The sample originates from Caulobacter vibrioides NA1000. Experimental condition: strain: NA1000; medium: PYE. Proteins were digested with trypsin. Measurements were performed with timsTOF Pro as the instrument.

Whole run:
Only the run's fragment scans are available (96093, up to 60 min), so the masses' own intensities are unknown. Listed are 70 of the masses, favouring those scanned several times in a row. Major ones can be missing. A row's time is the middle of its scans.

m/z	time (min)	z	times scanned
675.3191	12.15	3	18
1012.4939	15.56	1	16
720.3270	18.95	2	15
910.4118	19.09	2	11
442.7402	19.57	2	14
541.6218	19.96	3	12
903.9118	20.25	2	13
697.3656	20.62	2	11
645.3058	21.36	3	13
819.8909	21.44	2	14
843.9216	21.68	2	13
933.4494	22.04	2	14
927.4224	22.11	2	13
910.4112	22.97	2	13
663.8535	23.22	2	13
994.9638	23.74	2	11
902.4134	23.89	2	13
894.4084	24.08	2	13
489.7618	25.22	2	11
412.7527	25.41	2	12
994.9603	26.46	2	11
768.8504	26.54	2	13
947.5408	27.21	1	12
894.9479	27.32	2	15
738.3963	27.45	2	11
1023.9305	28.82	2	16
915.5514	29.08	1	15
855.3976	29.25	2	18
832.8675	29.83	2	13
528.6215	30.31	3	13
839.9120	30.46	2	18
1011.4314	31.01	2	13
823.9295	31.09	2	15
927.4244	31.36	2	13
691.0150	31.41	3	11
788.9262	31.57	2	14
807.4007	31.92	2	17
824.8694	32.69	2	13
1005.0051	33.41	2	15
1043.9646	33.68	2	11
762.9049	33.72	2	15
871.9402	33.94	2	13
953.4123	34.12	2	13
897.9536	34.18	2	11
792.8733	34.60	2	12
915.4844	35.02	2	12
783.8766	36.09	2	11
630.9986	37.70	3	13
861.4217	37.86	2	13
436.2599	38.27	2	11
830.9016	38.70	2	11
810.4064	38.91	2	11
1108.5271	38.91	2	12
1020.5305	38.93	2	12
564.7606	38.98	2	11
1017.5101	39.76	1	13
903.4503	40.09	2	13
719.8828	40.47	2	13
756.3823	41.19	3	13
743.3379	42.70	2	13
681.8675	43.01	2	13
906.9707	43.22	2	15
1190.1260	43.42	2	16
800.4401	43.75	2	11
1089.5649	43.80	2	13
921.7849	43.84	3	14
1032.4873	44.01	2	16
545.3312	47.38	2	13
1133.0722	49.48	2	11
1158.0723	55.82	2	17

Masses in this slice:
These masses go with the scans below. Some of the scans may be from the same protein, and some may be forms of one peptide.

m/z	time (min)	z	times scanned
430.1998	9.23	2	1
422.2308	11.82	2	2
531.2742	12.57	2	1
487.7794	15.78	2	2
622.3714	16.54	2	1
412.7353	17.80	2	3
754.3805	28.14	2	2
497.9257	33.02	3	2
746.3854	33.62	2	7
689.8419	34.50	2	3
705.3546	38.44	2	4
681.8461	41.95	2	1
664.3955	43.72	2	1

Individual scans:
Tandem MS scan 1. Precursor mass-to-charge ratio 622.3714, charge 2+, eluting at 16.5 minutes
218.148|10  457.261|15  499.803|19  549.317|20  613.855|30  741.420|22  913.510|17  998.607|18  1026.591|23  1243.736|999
Peak identities:
- y2 +AK, 218.148
- b6, 741.420
- b8 +TA, 913.510
- b8++, 457.261
- b9 +I, 1026.591
- b10++ +A, 549.317
- precursor-NH3++, 613.855
- precursor, 1243.736
Top candidate: IRDKIDTAIAK [high, 90%]
Protein: 3-amino-5-hydroxybenzoic acid synthase family (CCNA_03726, A0A0H3CCY7)

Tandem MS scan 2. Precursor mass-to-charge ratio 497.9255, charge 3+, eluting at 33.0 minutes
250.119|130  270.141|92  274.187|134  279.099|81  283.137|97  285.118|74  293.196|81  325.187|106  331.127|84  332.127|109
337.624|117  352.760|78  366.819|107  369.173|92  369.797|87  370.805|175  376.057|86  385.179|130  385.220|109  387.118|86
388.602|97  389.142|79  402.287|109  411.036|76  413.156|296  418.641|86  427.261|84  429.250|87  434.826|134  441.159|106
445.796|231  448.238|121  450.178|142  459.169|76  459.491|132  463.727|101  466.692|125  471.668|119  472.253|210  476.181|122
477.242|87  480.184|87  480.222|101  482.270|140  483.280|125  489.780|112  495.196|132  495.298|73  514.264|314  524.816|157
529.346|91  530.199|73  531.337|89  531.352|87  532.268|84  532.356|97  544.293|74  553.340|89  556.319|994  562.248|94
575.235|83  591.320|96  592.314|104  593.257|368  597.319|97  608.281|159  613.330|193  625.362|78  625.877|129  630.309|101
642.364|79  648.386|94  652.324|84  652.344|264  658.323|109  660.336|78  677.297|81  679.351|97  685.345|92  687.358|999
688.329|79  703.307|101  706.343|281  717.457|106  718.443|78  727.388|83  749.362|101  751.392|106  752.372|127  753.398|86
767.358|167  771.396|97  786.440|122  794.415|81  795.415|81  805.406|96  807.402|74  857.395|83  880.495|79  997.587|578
Peak identities:
- y2 +VR, 274.187
- y5 +GPQ, 556.319
- y6 +M, 687.358
- y7 +V, 786.440
- b7, 706.343
- b8 +V, 805.406
- y3-NH3, 385.220
- y4-NH3, 482.270
- b7-H2O, 688.329
- int GPQ, 283.137
- int PQV, 325.187
- int DSGA, 331.127
Top candidate: VLDSGAYVMGPQVR [high, 90%]
Protein: 3-amino-5-hydroxybenzoic acid synthase family (CCNA_03726, A0A0H3CCY7)

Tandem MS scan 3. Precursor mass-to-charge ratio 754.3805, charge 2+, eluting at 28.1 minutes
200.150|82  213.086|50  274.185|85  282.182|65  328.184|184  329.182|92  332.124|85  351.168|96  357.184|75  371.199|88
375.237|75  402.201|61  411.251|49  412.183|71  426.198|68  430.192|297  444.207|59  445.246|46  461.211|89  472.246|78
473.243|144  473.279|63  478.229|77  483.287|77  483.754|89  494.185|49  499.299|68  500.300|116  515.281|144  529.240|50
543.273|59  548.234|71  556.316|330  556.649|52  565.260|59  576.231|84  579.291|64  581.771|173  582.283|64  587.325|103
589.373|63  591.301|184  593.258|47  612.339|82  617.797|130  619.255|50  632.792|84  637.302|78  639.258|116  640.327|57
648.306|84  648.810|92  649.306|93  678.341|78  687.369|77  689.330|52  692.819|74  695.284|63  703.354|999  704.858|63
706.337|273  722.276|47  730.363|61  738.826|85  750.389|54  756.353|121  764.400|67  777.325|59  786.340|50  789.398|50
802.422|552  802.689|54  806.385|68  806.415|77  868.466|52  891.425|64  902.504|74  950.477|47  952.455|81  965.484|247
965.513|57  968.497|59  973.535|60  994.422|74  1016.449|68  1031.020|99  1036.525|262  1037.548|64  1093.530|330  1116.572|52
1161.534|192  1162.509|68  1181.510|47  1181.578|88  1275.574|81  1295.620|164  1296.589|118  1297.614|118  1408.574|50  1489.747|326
Relative to scan 2, the neutral mass is about 15.99 Da heavier. The peaks in common include that scan's b7, y2 and y5. Shifted by that mass: scan 2's y6 to 703.354, y7 to 802.422.
Peak identities:
- y2 +VR, 274.185
- y4 +PQ, 499.299
- y5 +G, 556.316
- y6 +M[Oxidation], 703.354
- y7 +V, 802.422
- y8 +Y, 965.484
- y9 +A, 1036.525
- y10 +G, 1093.530
- y12 +DS, 1295.620
- y12++, 648.306
- y13++ +L, 704.858
- b3 +VLD, 328.184
- b5 +SG, 472.246
- b6 +A, 543.273
- b7 +Y, 706.337
- b9 +VM[Oxidation], 952.455
- y11-CH4SO, 1116.572
- y11-NH3++, 582.283
- a6, 515.281
- a7, 678.341
- y12++ M+1, 648.810
- y12++ M+2, 649.306
Top candidate: VLDSGAYVM[Oxidation]GPQVR [very high, 99%]
Protein: 3-amino-5-hydroxybenzoic acid synthase family (CCNA_03726, A0A0H3CCY7)

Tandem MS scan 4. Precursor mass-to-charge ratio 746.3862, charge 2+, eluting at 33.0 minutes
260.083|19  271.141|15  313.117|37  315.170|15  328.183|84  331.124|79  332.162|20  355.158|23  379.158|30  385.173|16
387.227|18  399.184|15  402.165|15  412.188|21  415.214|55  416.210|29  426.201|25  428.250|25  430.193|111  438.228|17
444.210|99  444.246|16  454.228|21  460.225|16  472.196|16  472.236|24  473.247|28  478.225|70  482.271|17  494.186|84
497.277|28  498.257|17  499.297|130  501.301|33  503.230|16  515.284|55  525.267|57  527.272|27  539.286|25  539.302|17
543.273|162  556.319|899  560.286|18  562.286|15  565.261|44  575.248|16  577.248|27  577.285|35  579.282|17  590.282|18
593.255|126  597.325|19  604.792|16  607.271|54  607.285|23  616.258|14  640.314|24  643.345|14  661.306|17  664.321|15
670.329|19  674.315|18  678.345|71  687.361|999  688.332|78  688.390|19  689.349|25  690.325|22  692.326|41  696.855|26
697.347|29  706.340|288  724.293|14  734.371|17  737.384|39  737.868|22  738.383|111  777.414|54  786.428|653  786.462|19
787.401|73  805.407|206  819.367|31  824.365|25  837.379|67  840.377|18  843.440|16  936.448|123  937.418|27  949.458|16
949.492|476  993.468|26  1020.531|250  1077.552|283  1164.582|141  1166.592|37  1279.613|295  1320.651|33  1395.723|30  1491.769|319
Same neutral mass as scan 2, at another charge and at about the same time. The peaks in common include that scan's b7, b8, y5, y6 and y7.
Peak identities:
- y4, 499.297
- y5 +G, 556.319
- y6 +M, 687.361
- y7 +V, 786.428
- y8 +Y, 949.492
- y9 +A, 1020.531
- y10 +G, 1077.552
- y10++, 539.286
- y11 +S, 1164.582
- y12 +D, 1279.613
- y12++, 640.314
- y13++ +L, 696.855
- b3 +VLD, 328.183
- b4 +S, 415.214
- b5 +G, 472.236
- b6 +A, 543.273
- b7 +Y, 706.340
- b8 +V, 805.407
- b9 +M, 936.448
- b10 +G, 993.468
- y4-NH3, 482.271
- y6-NH3, 670.329
- b5-H2O, 454.228
- b6-H2O, 525.267
- b7-H2O, 688.332
- b8-H2O, 787.401
- a4, 387.227
- a5, 444.246
- a6, 515.284
- a7, 678.345
- a8, 777.414
- precursor-H2O++, 737.384
- precursor-NH3++, 737.868
- precursor, 1491.769
- int DSGA, 331.124
- int SGAY, 379.158
Top candidate: VLDSGAYVMGPQVR [very high, 99%]
Protein: 3-amino-5-hydroxybenzoic acid synthase family (CCNA_03726, A0A0H3CCY7)

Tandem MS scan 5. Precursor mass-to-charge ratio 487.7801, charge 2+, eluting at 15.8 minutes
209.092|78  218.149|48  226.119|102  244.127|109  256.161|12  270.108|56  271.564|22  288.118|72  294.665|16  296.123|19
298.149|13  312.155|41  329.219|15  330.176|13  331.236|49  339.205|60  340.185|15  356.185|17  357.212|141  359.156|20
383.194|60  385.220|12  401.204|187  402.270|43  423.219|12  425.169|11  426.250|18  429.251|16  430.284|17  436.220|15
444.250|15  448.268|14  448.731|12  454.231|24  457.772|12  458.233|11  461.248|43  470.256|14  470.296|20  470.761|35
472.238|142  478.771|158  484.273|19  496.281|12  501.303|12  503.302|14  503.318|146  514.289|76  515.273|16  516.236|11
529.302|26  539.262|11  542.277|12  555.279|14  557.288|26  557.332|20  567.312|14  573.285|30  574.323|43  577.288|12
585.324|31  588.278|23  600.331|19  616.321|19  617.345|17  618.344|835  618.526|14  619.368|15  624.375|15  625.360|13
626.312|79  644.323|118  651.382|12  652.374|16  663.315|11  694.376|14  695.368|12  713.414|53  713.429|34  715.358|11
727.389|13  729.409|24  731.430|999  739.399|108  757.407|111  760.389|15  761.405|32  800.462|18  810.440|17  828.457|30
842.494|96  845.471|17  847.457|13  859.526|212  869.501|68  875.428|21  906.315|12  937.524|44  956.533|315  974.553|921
Relative to scan 1, this peptide measures about 269.18 Da lighter. Recurring here: that scan's y2. Shifted by that mass: scan 1's b6 to 472.238 (b4 here), b8 to 644.323 (b6 here), b9 to 757.407 (b7 here).
Peak identities:
- y2 +AK, 218.149
- y3 +I, 331.236
- y4 +A, 402.270
- y5 +T, 503.318
- y6 +D, 618.344
- y7 +I, 731.430
- y8 +K, 859.526
- b2 +DK, 244.127
- b3 +I, 357.212
- b4 +D, 472.238
- b5 +T, 573.285
- b6 +A, 644.323
- b7 +I, 757.407
- y6-H2O, 600.331
- y7-H2O, 713.414
- y8-NH3, 842.494
- b2-H2O, 226.119
- b3-H2O, 339.205
- b3-NH3, 340.185
- b4-H2O, 454.231
- b5-H2O, 555.279
- b6-H2O, 626.312
- b7-H2O, 739.399
- b8-H2O, 810.440
- a3, 329.219
- a7, 729.409
- precursor-H2O++, 478.771
- precursor, 974.553
- int DTA-H2O, 270.108
- int DTA, 288.118
- int IDTA, 401.204
Top candidate: DKIDTAIAK [very high, 99%]
Protein: 3-amino-5-hydroxybenzoic acid synthase family (CCNA_03726, A0A0H3CCY7)

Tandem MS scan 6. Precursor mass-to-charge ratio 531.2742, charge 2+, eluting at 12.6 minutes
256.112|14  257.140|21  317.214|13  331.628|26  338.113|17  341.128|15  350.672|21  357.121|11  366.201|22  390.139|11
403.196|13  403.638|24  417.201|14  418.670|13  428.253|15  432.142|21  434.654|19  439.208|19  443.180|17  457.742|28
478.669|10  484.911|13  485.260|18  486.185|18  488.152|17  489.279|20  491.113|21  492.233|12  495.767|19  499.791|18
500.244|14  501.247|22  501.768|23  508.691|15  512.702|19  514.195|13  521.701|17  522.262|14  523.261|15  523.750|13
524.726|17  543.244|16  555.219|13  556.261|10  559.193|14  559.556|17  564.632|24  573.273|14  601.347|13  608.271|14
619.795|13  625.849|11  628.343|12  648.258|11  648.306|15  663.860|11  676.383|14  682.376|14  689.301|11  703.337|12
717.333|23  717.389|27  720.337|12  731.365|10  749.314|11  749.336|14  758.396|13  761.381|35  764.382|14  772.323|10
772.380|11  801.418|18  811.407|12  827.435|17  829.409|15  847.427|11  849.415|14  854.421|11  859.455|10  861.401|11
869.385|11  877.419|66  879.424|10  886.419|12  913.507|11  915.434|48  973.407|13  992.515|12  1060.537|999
Peak identities:
- y3 +GLK, 317.214
- y6 +DRE, 717.389
- y7 +C[Carbamidomethyl], 877.419
- y7++, 439.208
- b8, 915.434
- y4-H2O, 428.253
Top candidate: AIC[Carbamidomethyl]DREGLK [low, 45%]
Protein: 3-amino-5-hydroxybenzoic acid synthase family (CCNA_03726, A0A0H3CCY7), if the peptide is right

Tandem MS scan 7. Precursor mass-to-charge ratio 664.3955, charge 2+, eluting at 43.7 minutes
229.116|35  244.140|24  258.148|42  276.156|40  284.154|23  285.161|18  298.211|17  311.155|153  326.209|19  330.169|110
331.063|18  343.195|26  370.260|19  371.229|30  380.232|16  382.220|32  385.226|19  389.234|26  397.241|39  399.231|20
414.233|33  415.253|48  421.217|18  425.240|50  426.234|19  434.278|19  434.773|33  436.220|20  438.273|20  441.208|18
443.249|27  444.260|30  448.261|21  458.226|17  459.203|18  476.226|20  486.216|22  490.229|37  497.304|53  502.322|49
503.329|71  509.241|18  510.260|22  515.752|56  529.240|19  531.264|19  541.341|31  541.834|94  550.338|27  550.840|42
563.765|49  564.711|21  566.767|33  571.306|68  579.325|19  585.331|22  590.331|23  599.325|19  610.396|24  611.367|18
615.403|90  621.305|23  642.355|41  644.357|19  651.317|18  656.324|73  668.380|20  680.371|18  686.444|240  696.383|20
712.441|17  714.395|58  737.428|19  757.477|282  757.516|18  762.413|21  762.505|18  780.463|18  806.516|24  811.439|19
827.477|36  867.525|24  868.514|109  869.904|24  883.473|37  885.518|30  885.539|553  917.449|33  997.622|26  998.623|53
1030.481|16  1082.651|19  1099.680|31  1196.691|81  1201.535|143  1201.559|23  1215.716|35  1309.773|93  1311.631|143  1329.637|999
Peak identities:
- y2 +EK, 276.156
- y3 +I, 389.234
- y4 +L, 502.322
- y5 +I, 615.403
- y6 +A, 686.444
- y7 +A, 757.477
- y8 +Q, 885.539
- y9 +I, 998.623
- y10 +T, 1099.680
- y10++, 550.338
- b2 +LD, 229.116
- b3 +T, 330.169
- b4 +I, 443.249
- b5 +Q, 571.306
- b6 +A, 642.355
- y2-H2O, 258.148
- y3-H2O, 371.229
- y8-H2O, 867.525
- y8-NH3, 868.514
- y10-NH3, 1082.651
- y10-H2O++, 541.341
- y10-NH3++, 541.834
- y11-H2O, 1196.691
- b4-H2O, 425.240
- a4, 415.253
- int AIL, 298.211
- int TIQ, 343.195
- int TIQA, 414.233
- int DTIQ, 458.226
Top candidate: LDTIQAAILIEK [very high, 99%]
Protein: 3-amino-5-hydroxybenzoic acid synthase family (CCNA_03726, A0A0H3CCY7)

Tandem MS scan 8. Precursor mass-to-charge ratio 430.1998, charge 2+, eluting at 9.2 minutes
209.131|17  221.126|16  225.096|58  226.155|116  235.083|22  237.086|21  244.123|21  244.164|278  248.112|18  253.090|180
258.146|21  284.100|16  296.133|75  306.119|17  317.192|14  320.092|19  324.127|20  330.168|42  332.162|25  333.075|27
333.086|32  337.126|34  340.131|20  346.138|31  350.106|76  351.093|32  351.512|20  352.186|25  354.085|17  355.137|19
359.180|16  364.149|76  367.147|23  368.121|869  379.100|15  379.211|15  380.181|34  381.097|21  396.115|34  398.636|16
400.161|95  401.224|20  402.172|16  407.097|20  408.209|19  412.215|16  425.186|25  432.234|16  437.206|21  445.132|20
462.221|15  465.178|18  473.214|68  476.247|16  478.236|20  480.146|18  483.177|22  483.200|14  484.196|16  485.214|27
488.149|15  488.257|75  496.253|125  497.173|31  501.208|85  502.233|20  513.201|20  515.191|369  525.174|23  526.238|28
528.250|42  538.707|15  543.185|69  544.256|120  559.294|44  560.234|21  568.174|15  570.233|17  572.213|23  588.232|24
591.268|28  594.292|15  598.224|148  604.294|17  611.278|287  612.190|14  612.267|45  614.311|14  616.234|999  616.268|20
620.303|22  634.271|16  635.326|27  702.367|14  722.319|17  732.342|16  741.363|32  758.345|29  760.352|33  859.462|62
Peak identities:
- y2 +PK, 244.164
- y4 +HD, 496.253
- y5 +D, 611.278
- y6 +F, 758.345
- b3 +TFD, 364.149
- b4 +H, 501.208
- b5 +D, 616.234
- y2-H2O, 226.155
- y4-H2O, 478.236
- b3-H2O, 346.138
- b4-H2O, 483.200
- b5-H2O, 598.224
- a2, 221.126
- a4, 473.214
- int DHD, 368.121
- int FDH, 400.161
- int FDHD, 515.191
Top candidate: TFDHDPK [very high, 98%]
Protein: 3-amino-5-hydroxybenzoic acid synthase family (CCNA_03726, A0A0H3CCY7)

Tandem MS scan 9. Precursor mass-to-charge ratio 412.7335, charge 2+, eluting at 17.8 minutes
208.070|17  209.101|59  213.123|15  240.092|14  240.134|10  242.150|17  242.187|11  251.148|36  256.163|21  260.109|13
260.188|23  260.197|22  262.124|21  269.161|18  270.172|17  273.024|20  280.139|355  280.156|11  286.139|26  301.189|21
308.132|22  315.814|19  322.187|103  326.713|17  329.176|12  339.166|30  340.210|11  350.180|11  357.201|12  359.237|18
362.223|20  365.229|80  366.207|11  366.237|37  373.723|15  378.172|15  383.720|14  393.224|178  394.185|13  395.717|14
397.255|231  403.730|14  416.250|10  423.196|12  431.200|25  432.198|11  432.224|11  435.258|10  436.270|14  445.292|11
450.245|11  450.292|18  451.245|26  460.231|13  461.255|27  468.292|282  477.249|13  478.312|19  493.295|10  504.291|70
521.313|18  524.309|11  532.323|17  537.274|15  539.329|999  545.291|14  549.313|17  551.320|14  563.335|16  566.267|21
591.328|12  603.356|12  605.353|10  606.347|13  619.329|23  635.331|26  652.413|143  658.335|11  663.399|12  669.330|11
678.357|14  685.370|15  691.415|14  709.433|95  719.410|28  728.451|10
Peak identities:
- y2 +LK, 260.197
- y3 +H, 397.255
- y4 +A, 468.292
- y5 +A, 539.329
- y6 +L, 652.413
- y6++, 326.713
- y7 +G, 709.433
- b3 +DGL, 286.139
- b7, 678.357
- y2-H2O, 242.187
- b4-H2O, 339.166
- precursor-H2O++, 403.730
- int AH, 209.101
- int GLA, 242.150
- int HL, 251.148
- int LAA, 256.163
- int AAH, 280.139
- int AHL, 322.187
- int LAAH, 393.224
Top candidate: DGLAAHLK [very high, 99%]
Protein: 3-amino-5-hydroxybenzoic acid synthase family (CCNA_03726, A0A0H3CCY7)

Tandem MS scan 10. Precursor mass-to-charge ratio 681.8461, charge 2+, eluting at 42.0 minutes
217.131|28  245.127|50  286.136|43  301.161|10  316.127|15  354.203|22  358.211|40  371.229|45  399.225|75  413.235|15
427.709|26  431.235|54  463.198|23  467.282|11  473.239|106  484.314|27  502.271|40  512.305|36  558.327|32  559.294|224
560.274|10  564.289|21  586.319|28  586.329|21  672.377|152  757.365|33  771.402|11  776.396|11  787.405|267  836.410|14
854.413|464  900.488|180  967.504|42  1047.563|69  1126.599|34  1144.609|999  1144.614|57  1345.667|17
Peak identities:
- y3 +QQR, 431.235
- y4 +A, 502.271
- y5 +G, 559.294
- y6 +L, 672.377
- y7 +D, 787.405
- y8 +I, 900.488
- y9 +F, 1047.563
- y10 +P, 1144.609
- b4, 463.198
- y10-H2O, 1126.599
- y10-NH3++, 564.289
- int PF, 245.127
- int PFI, 358.211
- int IDLG, 399.225
- int PFID, 473.239
- int PFIDL, 586.319
Top candidate: SMPFIDLGAQQR [very high, 99%]
Protein: 3-amino-5-hydroxybenzoic acid synthase family (CCNA_03726, A0A0H3CCY7)

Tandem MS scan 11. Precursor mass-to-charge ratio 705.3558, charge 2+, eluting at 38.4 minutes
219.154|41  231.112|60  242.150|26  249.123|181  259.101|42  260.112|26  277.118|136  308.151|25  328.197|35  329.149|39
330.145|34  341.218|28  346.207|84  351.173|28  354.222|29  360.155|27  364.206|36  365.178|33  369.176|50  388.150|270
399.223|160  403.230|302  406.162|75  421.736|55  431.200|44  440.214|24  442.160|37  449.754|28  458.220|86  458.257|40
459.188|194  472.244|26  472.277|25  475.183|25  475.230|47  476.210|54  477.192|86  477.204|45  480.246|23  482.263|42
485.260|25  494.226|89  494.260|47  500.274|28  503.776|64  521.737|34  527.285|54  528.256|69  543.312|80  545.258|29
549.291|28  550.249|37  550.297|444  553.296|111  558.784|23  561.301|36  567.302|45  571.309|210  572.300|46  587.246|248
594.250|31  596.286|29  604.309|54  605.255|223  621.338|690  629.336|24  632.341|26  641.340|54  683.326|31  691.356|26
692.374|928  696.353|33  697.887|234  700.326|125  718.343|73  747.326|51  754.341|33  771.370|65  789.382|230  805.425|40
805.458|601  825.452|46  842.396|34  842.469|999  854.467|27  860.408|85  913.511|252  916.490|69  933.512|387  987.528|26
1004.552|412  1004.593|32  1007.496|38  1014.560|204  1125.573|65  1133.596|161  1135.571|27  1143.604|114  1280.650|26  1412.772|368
Peak identities:
- y3 +QAK, 346.207
- y4 +G, 403.230
- y5 +F, 550.297
- y6 +A, 621.338
- y7 +A, 692.374
- y8 +L, 805.458
- y9 +Q, 933.512
- y10 +A, 1004.552
- y11 +E, 1133.596
- y11++, 567.302
- y12 +F, 1280.650
- b2 +EF, 277.118
- b3 +E, 406.162
- b4 +A, 477.204
- b5 +Q, 605.255
- b6 +L, 718.343
- b7 +A, 789.382
- b8 +A, 860.408
- b9 +F, 1007.496
- y3-H2O, 328.197
- y6-NH3, 604.309
- y9-NH3, 916.490
- y10-NH3, 987.528
- y10-NH3++, 494.260
- y11-NH3++, 558.784
- b3-H2O, 388.150
- b4-H2O, 459.188
- b5-H2O, 587.246
- b6-H2O, 700.326
- b7-H2O, 771.370
- b8-H2O, 842.396
- a2, 249.123
- precursor-H2O++, 696.353
- int QL, 242.150
Top candidate: EFEAQLAAFGQAK [very high, 99%]
Protein: 3-amino-5-hydroxybenzoic acid synthase family (CCNA_03726, A0A0H3CCY7)

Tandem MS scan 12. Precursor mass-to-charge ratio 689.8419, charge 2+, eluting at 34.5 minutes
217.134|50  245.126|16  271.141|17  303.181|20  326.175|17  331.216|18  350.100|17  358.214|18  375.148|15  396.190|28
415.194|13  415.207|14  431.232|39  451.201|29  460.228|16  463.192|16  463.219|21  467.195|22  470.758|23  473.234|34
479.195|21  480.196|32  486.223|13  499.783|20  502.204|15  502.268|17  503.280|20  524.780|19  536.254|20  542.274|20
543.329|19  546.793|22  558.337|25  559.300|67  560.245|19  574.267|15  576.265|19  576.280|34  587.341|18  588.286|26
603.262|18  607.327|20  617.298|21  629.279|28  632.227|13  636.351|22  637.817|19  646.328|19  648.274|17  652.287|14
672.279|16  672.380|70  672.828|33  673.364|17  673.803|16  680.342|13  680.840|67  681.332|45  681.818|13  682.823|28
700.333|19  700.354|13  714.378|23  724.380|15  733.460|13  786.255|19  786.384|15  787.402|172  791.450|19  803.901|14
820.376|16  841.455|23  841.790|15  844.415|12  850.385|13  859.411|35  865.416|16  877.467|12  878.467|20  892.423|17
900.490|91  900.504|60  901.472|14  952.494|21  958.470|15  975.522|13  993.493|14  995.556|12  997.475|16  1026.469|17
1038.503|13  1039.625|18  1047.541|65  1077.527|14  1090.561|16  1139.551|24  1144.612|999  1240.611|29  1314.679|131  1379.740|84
Compared with scan 10, the neutral mass is about 15.99 Da heavier. Shared peaks include that scan's y3, y4, y5, y6, y7, y8, y9 and y10. Moved by the same mass: scan 10's b4 to 479.195.
Peak identities:
- y2 +QR, 303.181
- y3 +Q, 431.232
- y4 +A, 502.268
- y5 +G, 559.300
- y6 +L, 672.380
- y7 +D, 787.402
- y8 +I, 900.490
- y9 +F, 1047.541
- y10 +P, 1144.612
- y11++ +M[Oxidation], 646.328
- b4, 479.195
- b7 +IDL, 820.376
- y5-NH3, 542.274
- y11-NH3++, 637.817
- b4-CH4SO, 415.194
- b5-H2O, 574.267
- b8-H2O, 859.411
- a4, 451.201
- precursor-H2O++, 680.840
- precursor-NH3++, 681.332
- int PF-CO, 217.134
- int PF, 245.126
- int PFI, 358.214
Top candidate: SM[Oxidation]PFIDLGAQQR [very high, 99%]
Protein: 3-amino-5-hydroxybenzoic acid synthase family (CCNA_03726, A0A0H3CCY7)

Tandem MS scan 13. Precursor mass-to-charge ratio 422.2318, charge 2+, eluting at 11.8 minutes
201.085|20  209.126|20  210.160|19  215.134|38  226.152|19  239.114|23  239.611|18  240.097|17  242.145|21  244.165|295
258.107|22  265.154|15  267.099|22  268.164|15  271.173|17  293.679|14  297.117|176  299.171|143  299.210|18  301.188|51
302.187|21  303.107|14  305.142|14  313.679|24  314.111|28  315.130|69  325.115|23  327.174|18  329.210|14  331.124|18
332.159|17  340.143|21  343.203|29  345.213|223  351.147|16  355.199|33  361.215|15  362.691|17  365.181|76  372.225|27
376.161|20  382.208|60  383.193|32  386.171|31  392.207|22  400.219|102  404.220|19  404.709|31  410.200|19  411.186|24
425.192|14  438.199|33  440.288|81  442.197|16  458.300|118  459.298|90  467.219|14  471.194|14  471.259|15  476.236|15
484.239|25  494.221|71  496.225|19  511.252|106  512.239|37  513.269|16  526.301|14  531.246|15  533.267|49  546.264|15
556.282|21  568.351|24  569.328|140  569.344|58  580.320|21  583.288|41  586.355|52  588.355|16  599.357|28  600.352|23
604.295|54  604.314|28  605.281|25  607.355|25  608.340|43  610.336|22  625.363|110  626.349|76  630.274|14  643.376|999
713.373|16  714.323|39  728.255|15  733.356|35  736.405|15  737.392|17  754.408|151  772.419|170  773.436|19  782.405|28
Peak identities:
- y2 +PK, 244.165
- y3 +T, 345.213
- y4 +L, 458.300
- y5 +Q, 586.355
- y5++, 293.679
- y6 +G, 643.376
- y7 +E, 772.419
- b2 +AE, 201.085
- b3 +G, 258.107
- b4 +Q, 386.171
- y4-H2O, 440.288
- y5-H2O, 568.351
- y5-NH3, 569.328
- y6-H2O, 625.363
- y6-NH3, 626.349
- y6-NH3++, 313.679
- y7-H2O, 754.408
- b3-H2O, 240.097
- int EGQ-H2O, 297.117
- int GQL, 299.171
- int EGQ, 315.130
- int GQLT, 400.219
Top candidate: AEGQLTPK [very high, 99%]
Protein: 3-amino-5-hydroxybenzoic acid synthase family (CCNA_03726, A0A0H3CCY7)

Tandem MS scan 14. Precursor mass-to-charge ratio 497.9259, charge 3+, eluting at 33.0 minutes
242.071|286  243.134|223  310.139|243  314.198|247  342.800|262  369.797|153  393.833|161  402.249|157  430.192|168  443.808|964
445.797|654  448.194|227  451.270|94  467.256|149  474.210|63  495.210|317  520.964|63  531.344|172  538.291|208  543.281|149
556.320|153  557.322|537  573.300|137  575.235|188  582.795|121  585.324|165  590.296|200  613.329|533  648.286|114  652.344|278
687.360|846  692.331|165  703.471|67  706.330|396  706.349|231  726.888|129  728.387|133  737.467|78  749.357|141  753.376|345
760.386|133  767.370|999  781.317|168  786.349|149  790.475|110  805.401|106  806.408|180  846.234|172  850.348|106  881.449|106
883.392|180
The same precursor as scan 2 and at about the same time. Shared peaks include that scan's b7, b8, y5 and y6.
Peak identities:
- y3 +QVR, 402.249
- y5 +GP, 556.320
- y6 +M, 687.360
- y11++, 582.795
- b6, 543.281
- b7 +Y, 706.349
- b8 +V, 805.401
Top candidate: VLDSGAYVMGPQVR [high, 90%]
Protein: 3-amino-5-hydroxybenzoic acid synthase family (CCNA_03726, A0A0H3CCY7)
Further peaks fit a co-eluting peptide: RIDEVLDGGSLYR, 3+, precursor 498.27. Ions: y3 451.270, b5 613.329, y6 652.344, y7 767.370

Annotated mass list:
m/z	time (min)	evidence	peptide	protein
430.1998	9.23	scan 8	TFDHDPK	3-amino-5-hydroxybenzoic acid synthase family (A0A0H3CCY7)
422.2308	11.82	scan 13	AEGQLTPK	3-amino-5-hydroxybenzoic acid synthase family (A0A0H3CCY7)
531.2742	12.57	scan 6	AIC[Carbamidomethyl]DREGLK (only a guess)	3-amino-5-hydroxybenzoic acid synthase family (A0A0H3CCY7), if the peptide is right
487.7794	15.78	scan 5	DKIDTAIAK	3-amino-5-hydroxybenzoic acid synthase family (A0A0H3CCY7)
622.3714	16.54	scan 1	IRDKIDTAIAK	3-amino-5-hydroxybenzoic acid synthase family (A0A0H3CCY7)
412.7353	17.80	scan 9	DGLAAHLK	3-amino-5-hydroxybenzoic acid synthase family (A0A0H3CCY7)
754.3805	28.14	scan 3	VLDSGAYVM[Oxidation]GPQVR	3-amino-5-hydroxybenzoic acid synthase family (A0A0H3CCY7)
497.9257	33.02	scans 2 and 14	VLDSGAYVMGPQVR	3-amino-5-hydroxybenzoic acid synthase family (A0A0H3CCY7)
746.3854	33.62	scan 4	VLDSGAYVMGPQVR	3-amino-5-hydroxybenzoic acid synthase family (A0A0H3CCY7)
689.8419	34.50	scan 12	SM[Oxidation]PFIDLGAQQR	3-amino-5-hydroxybenzoic acid synthase family (A0A0H3CCY7)
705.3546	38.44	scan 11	EFEAQLAAFGQAK	3-amino-5-hydroxybenzoic acid synthase family (A0A0H3CCY7)
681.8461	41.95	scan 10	SMPFIDLGAQQR	3-amino-5-hydroxybenzoic acid synthase family (A0A0H3CCY7)
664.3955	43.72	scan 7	LDTIQAAILIEK	3-amino-5-hydroxybenzoic acid synthase family (A0A0H3CCY7)

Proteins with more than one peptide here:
- Scans 1, 2, 3, 4, 5, 7, 8, 9, 10, 11, 12, 13 and 14: 9 peptides of 3-amino-5-hydroxybenzoic acid synthase family (CCNA_03726, A0A0H3CCY7). These scans cover residues 2-13, 15-52, 126-133, 233-239, 251-262 and 313-320 of its 386 residues. Scan 6 may belong here too.